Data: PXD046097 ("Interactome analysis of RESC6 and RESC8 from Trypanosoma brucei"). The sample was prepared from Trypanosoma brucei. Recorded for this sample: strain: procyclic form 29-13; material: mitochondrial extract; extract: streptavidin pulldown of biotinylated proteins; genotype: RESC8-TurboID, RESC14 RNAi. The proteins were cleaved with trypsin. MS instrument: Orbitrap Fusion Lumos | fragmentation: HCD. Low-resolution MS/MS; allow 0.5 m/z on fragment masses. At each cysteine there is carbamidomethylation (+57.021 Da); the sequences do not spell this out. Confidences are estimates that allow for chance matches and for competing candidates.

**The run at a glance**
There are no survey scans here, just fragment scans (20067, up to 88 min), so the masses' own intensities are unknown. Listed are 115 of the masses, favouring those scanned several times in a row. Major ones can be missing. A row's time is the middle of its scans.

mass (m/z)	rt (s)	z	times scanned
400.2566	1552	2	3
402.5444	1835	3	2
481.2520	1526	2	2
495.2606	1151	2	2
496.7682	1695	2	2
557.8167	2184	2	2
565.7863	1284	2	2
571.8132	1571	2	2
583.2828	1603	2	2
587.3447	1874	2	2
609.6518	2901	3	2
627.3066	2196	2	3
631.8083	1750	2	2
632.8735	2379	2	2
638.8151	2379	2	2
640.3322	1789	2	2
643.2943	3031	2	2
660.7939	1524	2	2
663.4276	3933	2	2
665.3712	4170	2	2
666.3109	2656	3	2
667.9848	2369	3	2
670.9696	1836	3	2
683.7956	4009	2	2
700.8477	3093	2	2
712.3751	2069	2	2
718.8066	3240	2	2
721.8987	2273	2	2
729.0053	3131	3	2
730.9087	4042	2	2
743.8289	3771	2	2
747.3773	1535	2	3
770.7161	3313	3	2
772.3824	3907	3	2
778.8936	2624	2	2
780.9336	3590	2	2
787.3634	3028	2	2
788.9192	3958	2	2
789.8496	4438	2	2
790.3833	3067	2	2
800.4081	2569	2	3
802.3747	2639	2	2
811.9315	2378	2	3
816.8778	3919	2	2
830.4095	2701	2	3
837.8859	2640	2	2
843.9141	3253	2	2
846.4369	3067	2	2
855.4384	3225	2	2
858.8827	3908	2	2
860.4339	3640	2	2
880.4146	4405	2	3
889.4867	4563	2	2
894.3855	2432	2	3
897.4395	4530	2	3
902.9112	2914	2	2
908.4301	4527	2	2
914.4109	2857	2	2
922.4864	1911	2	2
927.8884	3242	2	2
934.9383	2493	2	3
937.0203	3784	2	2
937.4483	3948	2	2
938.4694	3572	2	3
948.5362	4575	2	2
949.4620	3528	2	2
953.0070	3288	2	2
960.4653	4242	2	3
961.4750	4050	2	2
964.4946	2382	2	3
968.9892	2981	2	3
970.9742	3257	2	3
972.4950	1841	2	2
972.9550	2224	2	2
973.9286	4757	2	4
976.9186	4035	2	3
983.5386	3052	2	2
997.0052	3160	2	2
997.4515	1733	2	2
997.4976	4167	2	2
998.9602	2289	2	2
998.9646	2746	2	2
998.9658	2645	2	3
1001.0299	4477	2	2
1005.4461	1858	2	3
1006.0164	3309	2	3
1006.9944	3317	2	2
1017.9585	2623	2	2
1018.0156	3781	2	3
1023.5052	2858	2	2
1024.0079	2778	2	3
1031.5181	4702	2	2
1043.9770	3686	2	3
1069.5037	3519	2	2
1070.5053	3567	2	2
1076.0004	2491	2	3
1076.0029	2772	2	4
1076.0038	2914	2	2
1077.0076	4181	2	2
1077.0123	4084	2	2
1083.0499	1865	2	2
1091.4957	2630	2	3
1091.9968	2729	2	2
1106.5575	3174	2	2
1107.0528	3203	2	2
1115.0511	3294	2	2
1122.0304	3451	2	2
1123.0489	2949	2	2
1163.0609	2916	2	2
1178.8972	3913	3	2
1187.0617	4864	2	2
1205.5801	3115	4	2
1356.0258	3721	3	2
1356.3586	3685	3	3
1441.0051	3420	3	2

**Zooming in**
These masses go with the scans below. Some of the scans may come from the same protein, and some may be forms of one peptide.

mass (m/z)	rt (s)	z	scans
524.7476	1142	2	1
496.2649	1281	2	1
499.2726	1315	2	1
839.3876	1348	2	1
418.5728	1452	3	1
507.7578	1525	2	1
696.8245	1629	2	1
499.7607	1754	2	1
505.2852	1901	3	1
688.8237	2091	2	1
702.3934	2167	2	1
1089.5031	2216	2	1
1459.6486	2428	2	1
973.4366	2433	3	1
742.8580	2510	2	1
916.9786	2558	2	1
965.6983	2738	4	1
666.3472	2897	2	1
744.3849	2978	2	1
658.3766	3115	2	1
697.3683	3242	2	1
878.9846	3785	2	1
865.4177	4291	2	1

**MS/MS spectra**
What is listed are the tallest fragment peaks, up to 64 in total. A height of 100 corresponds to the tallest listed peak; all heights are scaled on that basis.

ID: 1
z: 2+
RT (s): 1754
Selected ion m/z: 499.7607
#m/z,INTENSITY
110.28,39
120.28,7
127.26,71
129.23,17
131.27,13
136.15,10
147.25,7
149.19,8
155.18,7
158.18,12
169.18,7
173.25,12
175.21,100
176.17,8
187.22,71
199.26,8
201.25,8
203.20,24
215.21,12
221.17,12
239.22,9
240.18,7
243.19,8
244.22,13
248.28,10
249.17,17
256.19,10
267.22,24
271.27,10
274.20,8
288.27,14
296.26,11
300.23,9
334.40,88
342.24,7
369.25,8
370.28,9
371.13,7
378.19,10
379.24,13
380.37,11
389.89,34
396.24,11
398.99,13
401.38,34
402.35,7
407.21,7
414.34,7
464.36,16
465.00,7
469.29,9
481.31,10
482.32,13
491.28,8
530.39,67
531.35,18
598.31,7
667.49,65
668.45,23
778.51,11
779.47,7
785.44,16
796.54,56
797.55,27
Putative peptide: AMEHELLR (prob. 0.99)
Source protein: Uncharacterized protein (Tb10.26.0630, Q389K6)
Annotated peaks: y1 or a2 at 175.21 | y5++ at 334.40 | y4 at 530.39 | y5 at 667.49 | y6 at 796.54 | Imm-H at 110.28 | y3 at 401.38 | y6 M+1 at 797.55 | b2 at 203.20 | y5 M+1 at 668.45 | y4 M+1 at 531.35 | y7++ at 464.36 | y2 at 288.27 | y6++ at 398.99 | y1-NH3 at 158.18 | y6-H2O at 778.51 | y2-NH3 at 271.27 | b4 at 469.29 | y3 M+1 at 402.35 | b5 at 598.31

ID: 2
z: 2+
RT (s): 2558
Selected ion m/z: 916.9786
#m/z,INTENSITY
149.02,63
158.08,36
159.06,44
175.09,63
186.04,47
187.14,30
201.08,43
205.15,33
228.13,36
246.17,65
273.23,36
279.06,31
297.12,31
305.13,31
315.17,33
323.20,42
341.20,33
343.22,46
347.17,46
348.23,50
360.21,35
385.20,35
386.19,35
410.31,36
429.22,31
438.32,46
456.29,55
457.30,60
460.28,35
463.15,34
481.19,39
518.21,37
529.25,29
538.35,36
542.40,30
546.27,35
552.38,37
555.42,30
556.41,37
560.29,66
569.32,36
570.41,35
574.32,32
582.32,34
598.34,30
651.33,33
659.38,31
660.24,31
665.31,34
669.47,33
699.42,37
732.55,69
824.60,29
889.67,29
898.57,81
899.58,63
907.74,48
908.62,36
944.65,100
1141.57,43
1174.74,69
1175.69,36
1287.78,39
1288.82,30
Putative peptide: SSANWLTEPDKGTVTVK (prob. 0.99)
Source protein: Uncharacterized protein (Tb06.5F5.940, Q583L9)
Annotated peaks: y9 at 944.65 | y11 at 1174.74 | y7 at 732.55 | b3 or y2 at 246.17 | b2 at 175.09 | b4-NH3 at 343.22 | y3 at 347.17 | Imm-W at 159.06 | y12 at 1287.78 | b3-H2O or y2-H2O at 228.13 | y11 M+1 at 1175.69 | b4 at 360.21 | b5 at 546.27 | b6 at 659.38 | y12 M+1 at 1288.82 | b5-NH3 at 529.25 | b8 at 889.67

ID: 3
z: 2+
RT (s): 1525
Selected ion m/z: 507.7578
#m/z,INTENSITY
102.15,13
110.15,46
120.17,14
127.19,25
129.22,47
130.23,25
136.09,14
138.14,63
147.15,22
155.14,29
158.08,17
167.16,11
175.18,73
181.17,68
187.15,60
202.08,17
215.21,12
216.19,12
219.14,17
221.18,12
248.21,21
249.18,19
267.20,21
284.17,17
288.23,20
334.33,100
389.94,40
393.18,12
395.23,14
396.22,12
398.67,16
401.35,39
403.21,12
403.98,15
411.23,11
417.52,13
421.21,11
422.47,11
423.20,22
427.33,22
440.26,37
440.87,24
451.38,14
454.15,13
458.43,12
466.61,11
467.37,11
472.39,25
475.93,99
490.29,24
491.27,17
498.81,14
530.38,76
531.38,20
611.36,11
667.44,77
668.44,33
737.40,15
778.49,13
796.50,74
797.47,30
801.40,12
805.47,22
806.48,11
Compared with scan 1, the neutral mass is about 15.99 Da heavier. Shared peaks include that scan's y2, y3, y4, y5, y5++ and y6. Moved by the same mass, divided by the ion's charge: that scan's b2 to 219.14, y7++ to 472.39.
Putative peptide: AM[Oxidation]EHELLR (prob. 0.99)
Source protein: Uncharacterized protein (Tb10.26.0630, Q389K6)
Annotated peaks: y5++ at 334.33 | y5 at 667.44 | y4 at 530.38 | y6 at 796.50 | y1 at 175.18 | Imm-H at 110.15 | y3 at 401.35 | y5 M+1 at 668.44 | y6 M+1 at 797.47 | y7++ at 472.39 | y2 at 288.23 | y4 M+1 at 531.38 | b2 at 219.14 | prec-H2O++ at 498.81 | y6-H2O at 778.49

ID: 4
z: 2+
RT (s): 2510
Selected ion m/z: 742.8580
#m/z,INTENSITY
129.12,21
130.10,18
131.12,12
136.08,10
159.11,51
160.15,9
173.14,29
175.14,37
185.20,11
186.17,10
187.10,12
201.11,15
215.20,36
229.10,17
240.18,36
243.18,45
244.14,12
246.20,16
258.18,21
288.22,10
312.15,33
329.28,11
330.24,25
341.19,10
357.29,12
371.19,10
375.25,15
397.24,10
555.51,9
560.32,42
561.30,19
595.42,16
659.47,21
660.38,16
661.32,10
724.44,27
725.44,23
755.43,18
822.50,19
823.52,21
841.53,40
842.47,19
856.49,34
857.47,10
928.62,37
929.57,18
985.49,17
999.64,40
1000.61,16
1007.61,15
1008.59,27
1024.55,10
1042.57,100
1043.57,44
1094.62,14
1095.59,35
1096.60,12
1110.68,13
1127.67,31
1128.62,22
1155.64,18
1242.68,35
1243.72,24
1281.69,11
Putative peptide: LESIGETCGYSIR (prob. 0.99)
Source protein: RNA editing associated helicase 2 (REH2, Q581T1)
Annotated peaks: y9 at 1042.57 | b2 at 243.18 | y9 M+1 at 1043.57 | y1 at 175.14 | a2 at 215.20 | y11 at 1242.68 | y7 at 856.49 | b3-H2O at 312.15 | b3 at 330.24 | y11 M+1 at 1243.72 | y10 at 1155.64 | y6 at 755.43 | y8 at 985.49 | y5 at 595.42 | y3 at 375.25 | b10 at 1110.68 | y3-H2O at 357.29 | y9-H2O at 1024.55 | Imm-Y at 136.08 | y7 M+1 at 857.47 | y2 at 288.22

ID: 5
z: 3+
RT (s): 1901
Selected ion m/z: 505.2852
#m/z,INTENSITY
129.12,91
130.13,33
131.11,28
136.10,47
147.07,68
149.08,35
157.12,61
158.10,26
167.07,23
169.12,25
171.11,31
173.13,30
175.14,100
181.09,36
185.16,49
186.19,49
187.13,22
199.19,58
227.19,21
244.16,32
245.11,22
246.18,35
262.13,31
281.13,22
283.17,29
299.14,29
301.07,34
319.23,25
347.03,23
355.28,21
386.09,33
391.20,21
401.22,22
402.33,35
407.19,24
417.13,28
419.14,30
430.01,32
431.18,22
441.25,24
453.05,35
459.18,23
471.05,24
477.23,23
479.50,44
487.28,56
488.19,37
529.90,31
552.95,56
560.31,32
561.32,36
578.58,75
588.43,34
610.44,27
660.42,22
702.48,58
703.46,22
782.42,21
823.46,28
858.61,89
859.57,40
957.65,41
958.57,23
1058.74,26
Putative peptide: SSPSPTVGVNSVVKR (prob. 0.99)
Source protein: Uncharacterized protein (Tb10.26.0630, Q389K6)
Annotated peaks: y1 or b2 at 175.14 | y8 at 858.61 | y11++ at 578.58 | a2 at 147.07 | y1-H2O or b2-H2O at 157.12 | y6 at 702.48 | y9++ at 479.50 | y9 at 957.65 | y8 M+1 at 859.57 | y3 at 402.33 | y5 at 588.43 | y11+++ at 386.09 | y8++ at 430.01 | a3 at 244.16 | y10++ at 529.90 | y10 at 1058.74 | b9++ at 407.19 | y9 M+1 at 958.57 | y7++ at 401.22 | y6 M+1 at 703.46

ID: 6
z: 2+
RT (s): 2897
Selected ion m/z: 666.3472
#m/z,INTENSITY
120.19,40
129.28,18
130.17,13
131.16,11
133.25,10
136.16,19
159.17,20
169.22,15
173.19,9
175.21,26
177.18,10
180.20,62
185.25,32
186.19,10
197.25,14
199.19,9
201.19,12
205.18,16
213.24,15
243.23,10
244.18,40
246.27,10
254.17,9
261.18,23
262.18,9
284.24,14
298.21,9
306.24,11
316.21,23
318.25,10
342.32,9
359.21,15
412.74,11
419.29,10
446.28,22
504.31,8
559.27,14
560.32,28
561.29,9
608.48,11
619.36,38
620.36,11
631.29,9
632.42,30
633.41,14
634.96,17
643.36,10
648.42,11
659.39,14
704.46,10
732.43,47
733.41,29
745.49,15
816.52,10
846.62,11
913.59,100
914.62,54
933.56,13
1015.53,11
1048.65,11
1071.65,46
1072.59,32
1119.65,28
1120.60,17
Putative peptide: LM[Oxidation]GTPALWSPSR (prob. 0.99)
Source protein: Uncharacterized protein (Tb10.26.0630, Q389K6)
Annotated peaks: y8 at 913.59 | y8 M+1 at 914.62 | y10 at 1071.65 | y10 M+1 at 1072.59 | y5 at 632.42 | y1 at 175.21 | b2 at 261.18 | y4 at 446.28 | Imm-W at 159.17 | y3 at 359.21 | y6 at 745.49 | y5 M+1 at 633.41 | y7 at 816.52 | b3 at 318.25 | b2-H2O at 243.23 | b4 at 419.29

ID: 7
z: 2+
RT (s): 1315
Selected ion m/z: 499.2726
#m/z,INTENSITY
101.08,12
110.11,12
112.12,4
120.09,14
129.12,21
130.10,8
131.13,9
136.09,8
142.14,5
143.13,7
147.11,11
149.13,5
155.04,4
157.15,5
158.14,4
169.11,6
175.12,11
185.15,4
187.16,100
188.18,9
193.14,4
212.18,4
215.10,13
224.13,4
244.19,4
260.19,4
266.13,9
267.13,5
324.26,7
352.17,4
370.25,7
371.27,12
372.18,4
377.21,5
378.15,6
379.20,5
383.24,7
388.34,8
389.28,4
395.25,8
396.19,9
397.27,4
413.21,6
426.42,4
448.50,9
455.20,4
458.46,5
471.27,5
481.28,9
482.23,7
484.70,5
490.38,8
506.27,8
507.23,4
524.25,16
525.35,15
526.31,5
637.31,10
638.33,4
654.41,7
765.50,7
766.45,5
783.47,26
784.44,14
Putative peptide: TIEEHQLK (prob. 0.99)
Source protein: Uncharacterized protein (Tb07.29D18.110, D6XK81)
Annotated peaks: a2 at 187.16 | y6 at 783.47 | y1-H2O at 129.12 | y4 at 525.35 | y6 M+1 at 784.44 | b2 at 215.10 | y3-NH3 at 371.27 | Imm-H at 110.11 | y1 at 147.11 | y5-NH3 at 637.31 | y3 at 388.34 | y6-H2O at 765.50 | y5 at 654.41 | y3-H2O at 370.25 | y4 M+1 at 526.31 | y3-NH3 M+1 at 372.18 | y5-NH3 M+1 at 638.33 | y2 at 260.19 | b4-H2O at 455.20

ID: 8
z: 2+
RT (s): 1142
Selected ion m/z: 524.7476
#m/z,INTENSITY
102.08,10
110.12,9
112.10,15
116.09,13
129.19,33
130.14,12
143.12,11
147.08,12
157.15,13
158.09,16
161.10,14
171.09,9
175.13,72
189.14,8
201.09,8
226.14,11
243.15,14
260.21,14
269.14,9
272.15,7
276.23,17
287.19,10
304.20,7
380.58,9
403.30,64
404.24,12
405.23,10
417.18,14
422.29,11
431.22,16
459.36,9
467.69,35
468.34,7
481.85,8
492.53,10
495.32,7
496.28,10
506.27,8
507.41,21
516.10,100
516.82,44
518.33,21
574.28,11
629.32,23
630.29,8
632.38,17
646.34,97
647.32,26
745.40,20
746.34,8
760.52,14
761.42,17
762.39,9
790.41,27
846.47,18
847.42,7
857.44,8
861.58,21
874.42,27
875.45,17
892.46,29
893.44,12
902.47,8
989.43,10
Putative peptide: RMEGGDVER (prob. 0.99)
Source protein: Uncharacterized protein (Tb10.26.0630, Q389K6)
Annotated peaks: prec-H2O++ at 516.10 | b6 at 646.34 | y1 at 175.13 | y3 at 403.30 | a1 at 129.19 | y8 at 892.46 | b8 at 874.42 | b6 M+1 at 647.32 | b6-NH3 at 629.32 | y4 at 518.33 | b7 at 745.40 | a8 at 846.47 | y7 at 761.42 | y6 at 632.38 | a2 at 260.21 | b3 at 417.18 | y1-H2O at 157.15 | y8 M+1 at 893.44 | y3 M+1 at 404.24 | y2-NH3 at 287.19 | y7 M+1 at 762.39 | b6-NH3 M+1 at 630.29 | b8-NH3 at 857.44 | b7 M+1 at 746.34 | y2 at 304.20

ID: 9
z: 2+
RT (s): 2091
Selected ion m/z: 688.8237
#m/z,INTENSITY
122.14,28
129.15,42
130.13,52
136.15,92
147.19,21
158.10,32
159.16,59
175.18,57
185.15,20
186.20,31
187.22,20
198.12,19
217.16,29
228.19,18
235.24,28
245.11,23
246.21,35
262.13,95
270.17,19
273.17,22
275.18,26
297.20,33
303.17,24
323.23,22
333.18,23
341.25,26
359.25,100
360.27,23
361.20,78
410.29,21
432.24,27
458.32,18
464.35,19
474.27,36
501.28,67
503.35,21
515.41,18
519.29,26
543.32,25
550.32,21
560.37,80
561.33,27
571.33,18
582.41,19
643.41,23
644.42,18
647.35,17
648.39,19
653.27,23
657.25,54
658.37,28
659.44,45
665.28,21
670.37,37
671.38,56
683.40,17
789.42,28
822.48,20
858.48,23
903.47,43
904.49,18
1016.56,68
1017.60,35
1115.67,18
Putative peptide: M[Oxidation]NVLNVSEDPDK (prob. 0.99)
Source protein: Adenosine transporter, putative (Tb09.160.5480, Q38EK0)
Annotated peaks: y3 at 359.25 | b2 or y2 at 262.13 | a5 at 560.37 | b3 at 361.20 | y9 at 1016.56 | y8 at 903.47 | y1-H2O at 129.15 | b6-NH3 at 670.37 | y4 or b4 at 474.27 | y9 M+1 at 1017.60 | y7 at 789.42 | y3-H2O at 341.25 | a3 at 333.18 | b2-NH3 at 245.11 | y3 M+1 at 360.27 | y1 at 147.19 | y8 M+1 at 904.49 | y10 at 1115.67 | b5-NH3 at 571.33

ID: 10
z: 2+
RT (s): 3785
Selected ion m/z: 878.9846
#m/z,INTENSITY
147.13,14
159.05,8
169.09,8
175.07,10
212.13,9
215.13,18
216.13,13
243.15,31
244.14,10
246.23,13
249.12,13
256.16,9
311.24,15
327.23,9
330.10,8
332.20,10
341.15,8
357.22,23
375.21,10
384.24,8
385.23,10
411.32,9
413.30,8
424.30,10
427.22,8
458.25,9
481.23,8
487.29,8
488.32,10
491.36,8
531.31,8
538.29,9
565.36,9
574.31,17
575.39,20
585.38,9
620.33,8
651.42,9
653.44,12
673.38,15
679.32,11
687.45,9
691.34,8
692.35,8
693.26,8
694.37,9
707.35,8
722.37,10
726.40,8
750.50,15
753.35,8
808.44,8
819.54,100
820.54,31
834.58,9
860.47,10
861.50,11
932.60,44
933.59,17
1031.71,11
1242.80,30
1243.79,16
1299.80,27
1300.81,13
Putative peptide: IENTGPNVLPFSIEVK (prob. 0.99)
Source protein: Uncharacterized protein (Tb06.5F5.940, Q583L9)
Annotated peaks: y7 at 819.54 | y8 at 932.60 | y7 M+1 at 820.54 | b2 at 243.15 | y11 at 1242.80 | y12 at 1299.80 | b3 at 357.22 | y5 at 575.39 | a2 at 215.13 | y8 M+1 at 933.59 | y11 M+1 at 1243.79 | y1 at 147.13 | y2 at 246.23 | y12 M+1 at 1300.81 | y9 at 1031.71 | y3 at 375.21 | y6 at 722.37 | y4 at 488.32 | b4 at 458.25 | b8-NH3 at 808.44 | b7 at 726.40 | a5 at 487.29

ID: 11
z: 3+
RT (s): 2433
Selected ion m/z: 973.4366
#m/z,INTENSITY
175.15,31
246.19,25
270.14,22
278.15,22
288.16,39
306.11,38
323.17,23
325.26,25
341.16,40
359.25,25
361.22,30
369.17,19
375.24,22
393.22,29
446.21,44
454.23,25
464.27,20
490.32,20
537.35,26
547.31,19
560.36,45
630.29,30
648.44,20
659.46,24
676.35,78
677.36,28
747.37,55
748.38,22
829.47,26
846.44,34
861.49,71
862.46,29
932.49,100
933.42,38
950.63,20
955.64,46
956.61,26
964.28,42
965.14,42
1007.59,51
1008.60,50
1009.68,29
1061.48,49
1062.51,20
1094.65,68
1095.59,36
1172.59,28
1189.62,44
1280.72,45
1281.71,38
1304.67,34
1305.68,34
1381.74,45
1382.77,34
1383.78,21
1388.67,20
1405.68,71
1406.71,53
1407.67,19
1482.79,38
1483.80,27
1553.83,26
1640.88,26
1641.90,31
Putative peptide: ESAVESNEPVQETITDQEANAGEEGER (prob. 0.99)
Source protein: Adenosine transporter, putative (Tb09.160.5480, Q38EK0)
Annotated peaks: y9 at 932.49 | y6 at 676.35 | y13 at 1405.68 | y8 at 861.49 | y7 at 747.37 | y13 M+1 at 1406.71 | y10 at 1061.48 | y11 at 1189.62 | b3 at 288.16 | y9 M+1 at 933.42 | y12 M+1 at 1305.68 | y12 at 1304.67 | b8 at 846.44 | y1 at 175.15 | y3 at 361.22 | y8 M+1 at 862.46 | y11-NH3 at 1172.59 | y6 M+1 at 677.36 | b8-NH3 at 829.47 | a4 or b7++ at 359.25 | y7 M+1 at 748.38 | b3-H2O at 270.14 | y13-NH3 at 1388.67 | y10 M+1 at 1062.51 | y4 at 490.32 | b4-H2O at 369.17

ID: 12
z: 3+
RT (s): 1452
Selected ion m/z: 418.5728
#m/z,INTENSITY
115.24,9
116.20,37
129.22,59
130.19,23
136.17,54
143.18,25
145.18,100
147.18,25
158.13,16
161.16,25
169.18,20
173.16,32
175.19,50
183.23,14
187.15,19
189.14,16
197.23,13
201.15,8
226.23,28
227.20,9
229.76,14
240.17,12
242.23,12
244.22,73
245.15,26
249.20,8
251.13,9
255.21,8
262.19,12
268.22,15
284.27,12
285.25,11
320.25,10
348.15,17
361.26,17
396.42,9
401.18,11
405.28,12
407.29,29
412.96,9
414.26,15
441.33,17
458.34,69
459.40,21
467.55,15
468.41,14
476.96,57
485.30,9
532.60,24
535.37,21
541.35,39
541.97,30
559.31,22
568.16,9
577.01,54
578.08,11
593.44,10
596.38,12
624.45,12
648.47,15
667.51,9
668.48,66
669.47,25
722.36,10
Putative peptide: TAEQRPIPVSR (prob. 0.99)
Source protein: Uncharacterized protein (Tb10.26.0630, Q389K6)
Annotated peaks: a2 at 145.18 | y4 at 458.34 | y6 at 668.48 | y8++ at 476.96 | y10++ at 577.01 | y1 at 175.19 | y9++ at 541.35 | b2 at 173.16 | y6 M+1 at 669.47 | y4 M+1 at 459.40 | y3 at 361.26 | y2 at 262.19

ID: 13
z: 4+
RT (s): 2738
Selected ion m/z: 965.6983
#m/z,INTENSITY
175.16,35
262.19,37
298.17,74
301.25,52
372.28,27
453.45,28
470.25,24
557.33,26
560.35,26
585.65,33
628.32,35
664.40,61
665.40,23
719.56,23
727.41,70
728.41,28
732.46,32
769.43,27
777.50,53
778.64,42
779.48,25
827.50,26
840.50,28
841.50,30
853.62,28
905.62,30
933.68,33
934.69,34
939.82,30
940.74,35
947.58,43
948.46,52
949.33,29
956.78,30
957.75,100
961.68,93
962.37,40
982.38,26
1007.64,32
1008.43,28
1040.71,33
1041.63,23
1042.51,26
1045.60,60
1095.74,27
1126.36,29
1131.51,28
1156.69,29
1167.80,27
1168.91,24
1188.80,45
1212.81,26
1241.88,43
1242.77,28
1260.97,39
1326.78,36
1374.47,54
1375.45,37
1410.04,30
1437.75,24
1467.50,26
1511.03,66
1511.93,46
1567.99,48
Putative peptide: HCGDSAVLSDAGAVADRGPGWGNATSSENDKITEMQR (prob. 0.99)
Source protein: Uncharacterized protein (Tb10.26.0630, Q389K6)
Annotated peaks: b2 at 298.17 | b7 at 727.41 | y29++ at 1511.03 | y5 at 664.40 | y30+++ at 1045.60 | y26++ at 1374.47 | y6 at 777.50 | b20++ at 947.58 | y36+++ at 1241.88 | y23++ at 1260.97 | b6 at 628.32 | y1 at 175.16 | b21++ at 1040.71 | y29+++ at 1007.64 | y27++ at 1410.04 | y7 at 905.62 | b23++ at 1126.36 | b8 at 840.50 | y7++ at 453.45 | b7 M+1 at 728.41 | y21++ at 1167.80 | b10 at 1042.51 | y28++ at 1467.50 | b5 or b11++ at 557.33 | b4 at 470.25 | y12 at 1437.75 | y12++ at 719.56 | y5 M+1 at 665.40

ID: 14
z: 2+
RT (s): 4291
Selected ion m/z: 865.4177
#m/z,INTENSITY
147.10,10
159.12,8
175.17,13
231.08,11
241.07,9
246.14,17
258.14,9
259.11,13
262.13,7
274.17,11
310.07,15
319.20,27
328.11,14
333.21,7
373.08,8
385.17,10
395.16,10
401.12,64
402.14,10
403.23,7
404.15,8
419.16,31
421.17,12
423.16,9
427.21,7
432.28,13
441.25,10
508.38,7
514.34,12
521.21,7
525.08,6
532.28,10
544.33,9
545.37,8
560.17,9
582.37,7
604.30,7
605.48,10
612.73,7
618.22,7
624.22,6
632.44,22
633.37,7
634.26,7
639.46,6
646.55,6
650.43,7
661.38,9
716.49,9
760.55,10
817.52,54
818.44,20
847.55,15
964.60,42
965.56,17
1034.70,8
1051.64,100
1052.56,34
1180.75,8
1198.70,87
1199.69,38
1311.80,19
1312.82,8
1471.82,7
Putative peptide: EECLFSFGQSLLGSR (prob. 0.99)
Source protein: Uncharacterized protein (Tb06.5F5.940, Q583L9)
Annotated peaks: y10 at 1051.64 | y11 at 1198.70 | b3-H2O at 401.12 | y8 at 817.52 | y9 at 964.60 | y11 M+1 at 1199.69 | y10 M+1 at 1052.56 | b3 at 419.16 | y3 at 319.20 | y6 at 632.44 | y8 M+1 at 818.44 | y12 at 1311.80 | y9 M+1 at 965.56 | b2 at 259.11 | y4 at 432.28 | y1 at 175.17 | b4-H2O at 514.34 | a2 at 231.08 | y7 at 760.55 | b4 at 532.28 | b3-H2O M+1 at 402.14 | b2-H2O at 241.07 | b5-H2O at 661.38 | y12 M+1 at 1312.82 | y5 at 545.37 | y10-NH3 at 1034.70 | y11-H2O at 1180.75 | y2 at 262.13 | y6 M+1 at 633.37 | y13 at 1471.82

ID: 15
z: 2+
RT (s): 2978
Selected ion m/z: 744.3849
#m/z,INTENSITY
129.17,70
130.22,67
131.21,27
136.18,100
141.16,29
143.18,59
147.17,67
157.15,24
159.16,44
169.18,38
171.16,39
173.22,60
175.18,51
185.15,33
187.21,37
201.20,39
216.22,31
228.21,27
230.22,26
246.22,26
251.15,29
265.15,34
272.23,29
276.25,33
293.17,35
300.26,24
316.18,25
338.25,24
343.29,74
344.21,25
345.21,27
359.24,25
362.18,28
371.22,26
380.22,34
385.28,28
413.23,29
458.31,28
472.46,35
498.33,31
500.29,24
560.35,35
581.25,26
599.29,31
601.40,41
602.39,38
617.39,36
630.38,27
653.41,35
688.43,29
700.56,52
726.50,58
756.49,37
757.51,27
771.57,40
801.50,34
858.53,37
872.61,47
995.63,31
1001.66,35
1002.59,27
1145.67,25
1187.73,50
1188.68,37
Putative peptide: YESIHLSWEPVK (prob. 0.99)
Source protein: Uncharacterized protein (Tb10.26.0630, Q389K6)
Annotated peaks: y3 at 343.29 | y1-H2O at 129.17 | y1 at 147.17 | Imm-W at 159.16 | y7 at 858.53 | y4 at 472.46 | b2 at 293.17 | a2 at 265.15 | b3 at 380.22 | y8 at 995.63 | y8++ at 498.33 | b3-H2O at 362.18 | b5 at 630.38 | y2-H2O at 228.21 | y2 at 246.22 | b9 at 1145.67

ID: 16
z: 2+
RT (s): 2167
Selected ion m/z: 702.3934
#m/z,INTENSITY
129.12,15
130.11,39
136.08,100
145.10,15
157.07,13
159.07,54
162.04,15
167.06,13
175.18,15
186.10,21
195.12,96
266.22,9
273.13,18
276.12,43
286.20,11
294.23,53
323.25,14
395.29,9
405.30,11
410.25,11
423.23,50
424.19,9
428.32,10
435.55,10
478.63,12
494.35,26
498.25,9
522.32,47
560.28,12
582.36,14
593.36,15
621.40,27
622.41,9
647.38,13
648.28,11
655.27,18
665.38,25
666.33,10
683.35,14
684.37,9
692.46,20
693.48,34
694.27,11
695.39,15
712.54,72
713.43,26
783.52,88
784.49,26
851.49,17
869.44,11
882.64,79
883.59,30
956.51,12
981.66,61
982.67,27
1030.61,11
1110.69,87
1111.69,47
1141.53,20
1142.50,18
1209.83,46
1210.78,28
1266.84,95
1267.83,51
Putative peptide: HGVEVVAPLQQAR (prob. 0.99)
Source protein: Uncharacterized protein (Tb10.26.0630, Q389K6)
Annotated peaks: b2 at 195.12 | y12 at 1266.84 | y7 at 783.52 | y10 at 1110.69 | y8 at 882.64 | y6 at 712.54 | y9 at 981.66 | b3 at 294.23 | y12 M+1 at 1267.83 | b4 at 423.23 | y10 M+1 at 1111.69 | b5 at 522.32 | y11 at 1209.83 | b3-H2O at 276.12 | prec-H2O++ at 693.48 | y8 M+1 at 883.59 | y11 M+1 at 1210.78 | b6 at 621.40 | y9 M+1 at 982.67 | y7 M+1 at 784.49 | a5 at 494.35 | y6 M+1 at 713.43 | b7 at 692.46 | y1 at 175.18 | a6 at 593.36 | b4-H2O at 405.30 | b10 at 1030.61 | b4 M+1 at 424.19 | b6 M+1 at 622.41 | a4 at 395.29 | a3 at 266.22

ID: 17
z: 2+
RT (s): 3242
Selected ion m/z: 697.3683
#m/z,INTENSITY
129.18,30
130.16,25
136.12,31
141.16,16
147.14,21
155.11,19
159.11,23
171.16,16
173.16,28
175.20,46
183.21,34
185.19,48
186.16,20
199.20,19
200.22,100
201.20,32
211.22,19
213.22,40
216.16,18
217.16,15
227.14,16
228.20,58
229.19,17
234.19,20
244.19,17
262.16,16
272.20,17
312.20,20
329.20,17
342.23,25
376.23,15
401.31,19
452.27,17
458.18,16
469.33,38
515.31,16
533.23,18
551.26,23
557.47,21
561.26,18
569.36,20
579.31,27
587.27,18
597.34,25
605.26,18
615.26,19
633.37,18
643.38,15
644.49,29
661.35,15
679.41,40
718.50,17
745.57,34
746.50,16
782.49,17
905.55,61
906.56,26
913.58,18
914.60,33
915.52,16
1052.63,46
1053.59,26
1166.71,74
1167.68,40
Putative peptide: NINFCTSGVLLR (prob. 0.99)
Source protein: RNA editing associated helicase 2 (REH2, Q581T1)
Annotated peaks: a2 at 200.22 | y10 at 1166.71 | y8 at 905.55 | b2 at 228.20 | y9 at 1052.63 | y1 at 175.20 | y10 M+1 at 1167.68 | y7 at 745.57 | y6 at 644.49 | y9 M+1 at 1053.59 | y8 M+1 at 906.56 | b3 at 342.23 | y5 at 557.47 | b2-NH3 at 211.22 | y3 at 401.31 | y7 M+1 at 746.50

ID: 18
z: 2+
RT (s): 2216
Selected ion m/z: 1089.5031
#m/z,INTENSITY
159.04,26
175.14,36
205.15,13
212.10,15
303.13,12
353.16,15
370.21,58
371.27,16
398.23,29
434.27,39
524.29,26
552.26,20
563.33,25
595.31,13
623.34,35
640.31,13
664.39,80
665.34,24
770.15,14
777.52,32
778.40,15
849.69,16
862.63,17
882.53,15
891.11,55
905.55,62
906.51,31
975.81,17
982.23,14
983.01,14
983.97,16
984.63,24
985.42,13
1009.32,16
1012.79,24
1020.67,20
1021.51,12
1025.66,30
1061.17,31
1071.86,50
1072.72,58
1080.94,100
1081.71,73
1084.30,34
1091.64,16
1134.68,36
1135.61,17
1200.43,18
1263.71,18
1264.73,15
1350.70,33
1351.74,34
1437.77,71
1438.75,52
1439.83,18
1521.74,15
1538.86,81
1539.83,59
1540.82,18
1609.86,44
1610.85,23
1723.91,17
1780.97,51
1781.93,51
Compared with scan 13, the neutral mass is about 1681.77 Da lighter. Shared peaks include that scan's y1, y5, y6, y7 and y12.
Putative peptide: GPGWGNATSSENDKITEMQR (prob. 0.99)
Source protein: Uncharacterized protein (Tb10.26.0630, Q389K6)
Annotated peaks: prec-H2O++ at 1080.94 | y13 at 1538.86 | y5 at 664.39 | y12 at 1437.77 | y7 at 905.55 | y13 M+1 at 1539.83 | y16++ at 891.11 | y12 M+1 at 1438.75 | y16 M+1 at 1781.93 | y16 at 1780.97 | y14 at 1609.86 | y3 at 434.27 | y9 at 1134.68 | y1 at 175.14 | b7-NH3 at 623.34 | y11 M+1 at 1351.74 | y11 at 1350.70 | y6 at 777.52 | y7 M+1 at 906.51 | y19++ at 1061.17 | b4 at 398.23 | y4 at 563.33 | y18++ at 1012.79 | y5 M+1 at 665.34 | y14 M+1 at 1610.85 | b6-NH3 at 552.26 | y8 at 1020.67 | y10 at 1263.71 | y15 at 1723.91 | y9 M+1 at 1135.61 | y15++ at 862.63 | y17++ at 983.97 | y6 M+1 at 778.40 | y10 M+1 at 1264.73 | y13-NH3 at 1521.74 | b3 at 212.10 | y13++ at 770.15 | b7 at 640.31 | y8 M+1 at 1021.51 | y2 at 303.13

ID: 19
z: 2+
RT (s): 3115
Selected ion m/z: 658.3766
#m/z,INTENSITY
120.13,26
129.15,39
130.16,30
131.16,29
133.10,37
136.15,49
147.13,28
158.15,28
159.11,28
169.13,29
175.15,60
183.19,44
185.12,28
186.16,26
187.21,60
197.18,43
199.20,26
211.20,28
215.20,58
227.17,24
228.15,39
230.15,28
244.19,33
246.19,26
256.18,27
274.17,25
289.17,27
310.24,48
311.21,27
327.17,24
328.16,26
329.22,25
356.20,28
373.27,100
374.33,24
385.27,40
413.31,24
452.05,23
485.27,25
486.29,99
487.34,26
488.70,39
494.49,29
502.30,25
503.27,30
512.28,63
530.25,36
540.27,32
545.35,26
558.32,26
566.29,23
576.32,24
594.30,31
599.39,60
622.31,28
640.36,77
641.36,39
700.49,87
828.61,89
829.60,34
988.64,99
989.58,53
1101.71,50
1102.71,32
Putative peptide: LTLCQTILPTR (prob. 0.99)
Source protein: Uncharacterized protein (Tb06.5F5.940, Q583L9)
Annotated peaks: y3 at 373.27 | y4 at 486.29 | y8 at 988.64 | y7 at 828.61 | y6 at 700.49 | a2 at 187.21 | y5 at 599.39 | y1 at 175.15 | b2 at 215.20 | y8 M+1 at 989.58 | y9 at 1101.71 | b3-H2O at 310.24 | b2-H2O at 197.18 | y7 M+1 at 829.60 | y9 M+1 at 1102.71 | y1-NH3 at 158.15 | y3-NH3 at 356.20 | y4 M+1 at 487.34 | b3 at 328.16 | y3 M+1 at 374.33

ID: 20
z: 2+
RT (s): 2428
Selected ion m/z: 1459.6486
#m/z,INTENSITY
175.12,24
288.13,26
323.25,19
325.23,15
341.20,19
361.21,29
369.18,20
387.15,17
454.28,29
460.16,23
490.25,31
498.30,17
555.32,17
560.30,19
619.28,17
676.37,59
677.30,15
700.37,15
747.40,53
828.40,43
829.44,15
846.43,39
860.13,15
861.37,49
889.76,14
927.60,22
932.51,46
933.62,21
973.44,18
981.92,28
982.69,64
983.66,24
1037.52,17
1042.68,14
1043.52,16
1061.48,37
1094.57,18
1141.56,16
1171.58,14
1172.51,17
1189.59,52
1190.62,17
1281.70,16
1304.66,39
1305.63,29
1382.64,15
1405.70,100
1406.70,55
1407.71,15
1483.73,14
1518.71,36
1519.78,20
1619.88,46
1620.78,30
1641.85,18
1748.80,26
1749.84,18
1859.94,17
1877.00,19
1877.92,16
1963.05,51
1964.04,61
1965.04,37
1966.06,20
Same neutral mass as scan 11, in a different charge state and at about the same time. Recurring here: scan 11's y6, y7, y8, y9, y10, y11, y12 and y13.
Putative peptide: ESAVESNEPVQETITDQEANAGEEGER (prob. 0.99)
Source protein: Adenosine transporter, putative (Tb09.160.5480, Q38EK0)
Annotated peaks: y13 at 1405.70 | y6 at 676.37 | y13 M+1 at 1406.70 | y7 at 747.40 | y11 at 1189.59 | y8 at 861.37 | y15 at 1619.88 | y9 at 932.51 | b8-H2O at 828.40 | b8 at 846.43 | y12 at 1304.66 | y10 at 1061.48 | y14 at 1518.71 | y4 at 490.25 | y15 M+1 at 1620.78 | y3 at 361.21 | y12 M+1 at 1305.63 | y16 at 1748.80 | b3 at 288.13 | y1 at 175.12 | y9 M+1 at 933.62 | b4-H2O at 369.18 | y14 M+1 at 1519.78 | y17 at 1877.00 | y16 M+1 at 1749.84 | b5-H2O at 498.30 | y11 M+1 at 1190.62 | y11-NH3 at 1172.51 | b4 at 387.15 | y17-NH3 at 1859.94 | y5 at 619.28 | y17 M+1 at 1877.92 | y10-H2O at 1043.52 | b12-H2O at 1281.70 | b7-NH3 at 700.37 | y6 M+1 at 677.30 | b13-H2O at 1382.64 | y11-H2O at 1171.58 | b10 at 1042.68

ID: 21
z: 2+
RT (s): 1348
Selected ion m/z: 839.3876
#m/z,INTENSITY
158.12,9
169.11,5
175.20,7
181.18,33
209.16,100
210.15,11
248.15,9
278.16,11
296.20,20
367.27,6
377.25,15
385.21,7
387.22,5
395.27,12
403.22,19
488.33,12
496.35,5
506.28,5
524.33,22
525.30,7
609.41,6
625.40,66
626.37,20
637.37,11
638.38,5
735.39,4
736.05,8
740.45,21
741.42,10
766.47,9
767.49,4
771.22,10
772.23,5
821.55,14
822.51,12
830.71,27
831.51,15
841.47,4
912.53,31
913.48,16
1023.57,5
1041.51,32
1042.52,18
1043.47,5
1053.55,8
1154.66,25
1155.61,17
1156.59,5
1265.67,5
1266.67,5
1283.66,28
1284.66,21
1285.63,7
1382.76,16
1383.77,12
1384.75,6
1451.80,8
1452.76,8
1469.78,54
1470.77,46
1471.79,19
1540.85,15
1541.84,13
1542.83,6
Putative peptide: HASVEIEGDDHGANAR (prob. 0.99)
Source protein: Uncharacterized protein (Tb10.26.0630, Q389K6)
Annotated peaks: b2 at 209.16 | y6 at 625.40 | y14 at 1469.78 | y14 M+1 at 1470.77 | a2 at 181.18 | y10 at 1041.51 | y9 at 912.53 | y12 at 1283.66 | prec-H2O++ at 830.71 | y11 at 1154.66 | b5 at 524.33 | y12 M+1 at 1284.66 | y7 at 740.45 | y6 M+1 at 626.37 | b3 at 296.20 | y10 M+1 at 1042.52 | y11 M+1 at 1155.61 | y13 at 1382.76 | y9 M+1 at 913.48 | y15 at 1540.85 | b4-H2O at 377.25 | y15 M+1 at 1541.84 | b4 at 395.27 | y5 at 488.33 | y13 M+1 at 1383.77 | b3-H2O at 278.16 | b6 at 637.37 | y7 M+1 at 741.42 | y15++ at 771.22 | y1-NH3 at 158.12 | b7 at 766.47 | y14-H2O at 1451.80 | b10 at 1053.55 | y1 at 175.20 | b5 M+1 at 525.30 | a4 at 367.27 | a6 at 609.41 | b5-H2O at 506.28 | a5 at 496.35 | y12-H2O at 1265.67 | y10-H2O at 1023.57 | b6 M+1 at 638.38 | b7 M+1 at 767.49 | y14++ at 735.39

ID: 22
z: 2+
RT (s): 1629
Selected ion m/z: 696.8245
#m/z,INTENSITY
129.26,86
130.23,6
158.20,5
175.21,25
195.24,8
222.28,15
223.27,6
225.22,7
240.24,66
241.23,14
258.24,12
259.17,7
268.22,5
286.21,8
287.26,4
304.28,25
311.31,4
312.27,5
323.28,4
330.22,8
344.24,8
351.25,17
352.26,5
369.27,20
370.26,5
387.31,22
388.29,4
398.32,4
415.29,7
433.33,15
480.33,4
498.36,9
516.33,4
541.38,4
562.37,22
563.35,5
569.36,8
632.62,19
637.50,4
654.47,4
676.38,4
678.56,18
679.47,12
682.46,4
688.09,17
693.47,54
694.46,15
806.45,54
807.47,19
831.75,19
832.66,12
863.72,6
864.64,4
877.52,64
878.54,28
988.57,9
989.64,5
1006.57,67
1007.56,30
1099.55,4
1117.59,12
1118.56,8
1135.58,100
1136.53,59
Putative peptide: EKEEALMEEER (prob. 0.99)
Source protein: Uncharacterized protein (Tb10.26.0630, Q389K6)
Annotated peaks: y9 at 1135.58 | y8 at 1006.57 | b2-H2O at 240.24 | y7 at 877.52 | y9 M+1 at 1136.53 | y6 at 806.45 | y5 at 693.47 | y8 M+1 at 1007.56 | y7 M+1 at 878.54 | y1 at 175.21 | y2 at 304.28 | b3 at 387.31 | y4 at 562.37 | b3-H2O at 369.27 | y6 M+1 at 807.47 | y10++ at 632.62 | prec-H2O++ at 688.09 | y3 at 433.33 | y5 M+1 at 694.46 | y9-H2O at 1117.59 | b2 at 258.24 | y8-H2O at 988.57 | b4-H2O at 498.36 | b5-H2O at 569.36 | y3-H2O at 415.29 | y1-NH3 at 158.20 | y8-H2O M+1 at 989.64 | y4 M+1 at 563.35 | b3 M+1 at 388.29 | b6-H2O at 682.46 | b4 at 516.33 | y5-NH3 at 676.38

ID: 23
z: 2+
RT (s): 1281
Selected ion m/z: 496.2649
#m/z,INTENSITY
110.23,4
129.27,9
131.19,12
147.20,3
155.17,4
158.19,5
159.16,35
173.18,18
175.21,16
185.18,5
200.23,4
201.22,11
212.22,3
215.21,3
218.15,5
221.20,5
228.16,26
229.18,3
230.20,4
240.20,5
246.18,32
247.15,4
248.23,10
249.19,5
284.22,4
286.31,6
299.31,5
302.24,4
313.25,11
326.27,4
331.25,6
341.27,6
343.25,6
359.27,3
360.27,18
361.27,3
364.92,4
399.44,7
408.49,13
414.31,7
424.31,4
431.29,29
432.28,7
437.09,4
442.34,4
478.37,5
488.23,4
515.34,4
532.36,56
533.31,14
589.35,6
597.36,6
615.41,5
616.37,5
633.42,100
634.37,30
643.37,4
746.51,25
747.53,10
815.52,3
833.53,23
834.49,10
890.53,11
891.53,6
Putative peptide: TGSLTTAGQR (prob. 0.99)
Source protein: Adenosine transporter, putative (Tb09.160.5480, Q38EK0)
Annotated peaks: y6 at 633.42 | y5 at 532.36 | b2 at 159.16 | b3 at 246.18 | y6 M+1 at 634.37 | y4 at 431.29 | b3-H2O at 228.16 | y7 at 746.51 | y8 at 833.53 | y3 at 360.27 | y1 at 175.21 | y5 M+1 at 533.31 | y8-H2O++ at 408.49 | a2 at 131.19 | y9 at 890.53 | y7 M+1 at 747.53 | y8 M+1 at 834.49 | y4-NH3 at 414.31 | b4-H2O at 341.27 | y9 M+1 at 891.53 | y3-NH3 at 343.25 | y2-NH3 at 286.31 | a4 at 331.25 | y1-NH3 at 158.19 | a3 at 218.15 | y6-NH3 at 616.37 | y5-NH3 at 515.34 | b5-H2O at 442.34 | y3 M+1 at 361.27 | y8-H2O at 815.52 | b4 at 359.27

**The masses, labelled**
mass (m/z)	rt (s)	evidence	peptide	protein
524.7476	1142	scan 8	RMEGGDVER	Uncharacterized protein (Q389K6)
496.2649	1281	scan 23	TGSLTTAGQR	Adenosine transporter, putative (Q38EK0)
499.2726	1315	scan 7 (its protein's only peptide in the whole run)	TIEEHQLK	Tb07.29D18.110 (rests on one peptide)
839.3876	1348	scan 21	HASVEIEGDDHGANAR	Uncharacterized protein (Q389K6)
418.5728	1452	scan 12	TAEQRPIPVSR	Uncharacterized protein (Q389K6)
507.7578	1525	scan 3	AM[Oxidation]EHELLR	Uncharacterized protein (Q389K6)
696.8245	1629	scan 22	EKEEALMEEER	Uncharacterized protein (Q389K6)
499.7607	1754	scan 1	AMEHELLR	Uncharacterized protein (Q389K6)
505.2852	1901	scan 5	SSPSPTVGVNSVVKR	Uncharacterized protein (Q389K6)
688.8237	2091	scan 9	M[Oxidation]NVLNVSEDPDK	Adenosine transporter, putative (Q38EK0)
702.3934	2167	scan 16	HGVEVVAPLQQAR	Uncharacterized protein (Q389K6)
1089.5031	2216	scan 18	GPGWGNATSSENDKITEMQR	Uncharacterized protein (Q389K6)
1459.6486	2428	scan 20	ESAVESNEPVQETITDQEANAGEEGER	Adenosine transporter, putative (Q38EK0)
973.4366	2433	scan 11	ESAVESNEPVQETITDQEANAGEEGER	Adenosine transporter, putative (Q38EK0)
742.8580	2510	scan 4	LESIGETCGYSIR	REH2
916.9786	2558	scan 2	SSANWLTEPDKGTVTVK	Tb06.5F5.940
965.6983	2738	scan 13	HCGDSAVLSDAGAVADRGPGWGNATSSENDKITEMQR	Uncharacterized protein (Q389K6)
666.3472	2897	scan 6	LM[Oxidation]GTPALWSPSR	Uncharacterized protein (Q389K6)
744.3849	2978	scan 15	YESIHLSWEPVK	Uncharacterized protein (Q389K6)
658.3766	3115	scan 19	LTLCQTILPTR	Tb06.5F5.940
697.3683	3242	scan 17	NINFCTSGVLLR	REH2
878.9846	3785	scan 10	IENTGPNVLPFSIEVK	Tb06.5F5.940
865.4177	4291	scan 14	EECLFSFGQSLLGSR	Tb06.5F5.940

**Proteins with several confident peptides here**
- Scans 1, 3, 5, 6, 8, 12, 13, 15, 16, 18, 21 and 22: 11 peptides of Uncharacterized protein (Tb10.26.0630, Q389K6). These scans cover residues 197-211, 223-259, 411-422, 476-486, 507-518, 554-566, 673-697, 840-850 and 876-883 of its 1386 residues.
- Scans 2, 10, 14 and 19: 4 peptides of Uncharacterized protein (Tb06.5F5.940, Q583L9). These scans cover residues 1356-1366, 2780-2794, 3260-3275 and 4147-4163 of its 4521 residues.
- Scans 4 and 17: 2 peptides of RNA editing associated helicase 2 (REH2, Q581T1). These scans cover residues 1412-1424 and 1432-1443 of its 2167 residues.
- Scans 9, 11, 20 and 23: 3 peptides of Adenosine transporter, putative (Tb09.160.5480, Q38EK0). These scans cover residues 232-258, 266-277 and 421-430 of its 462 residues.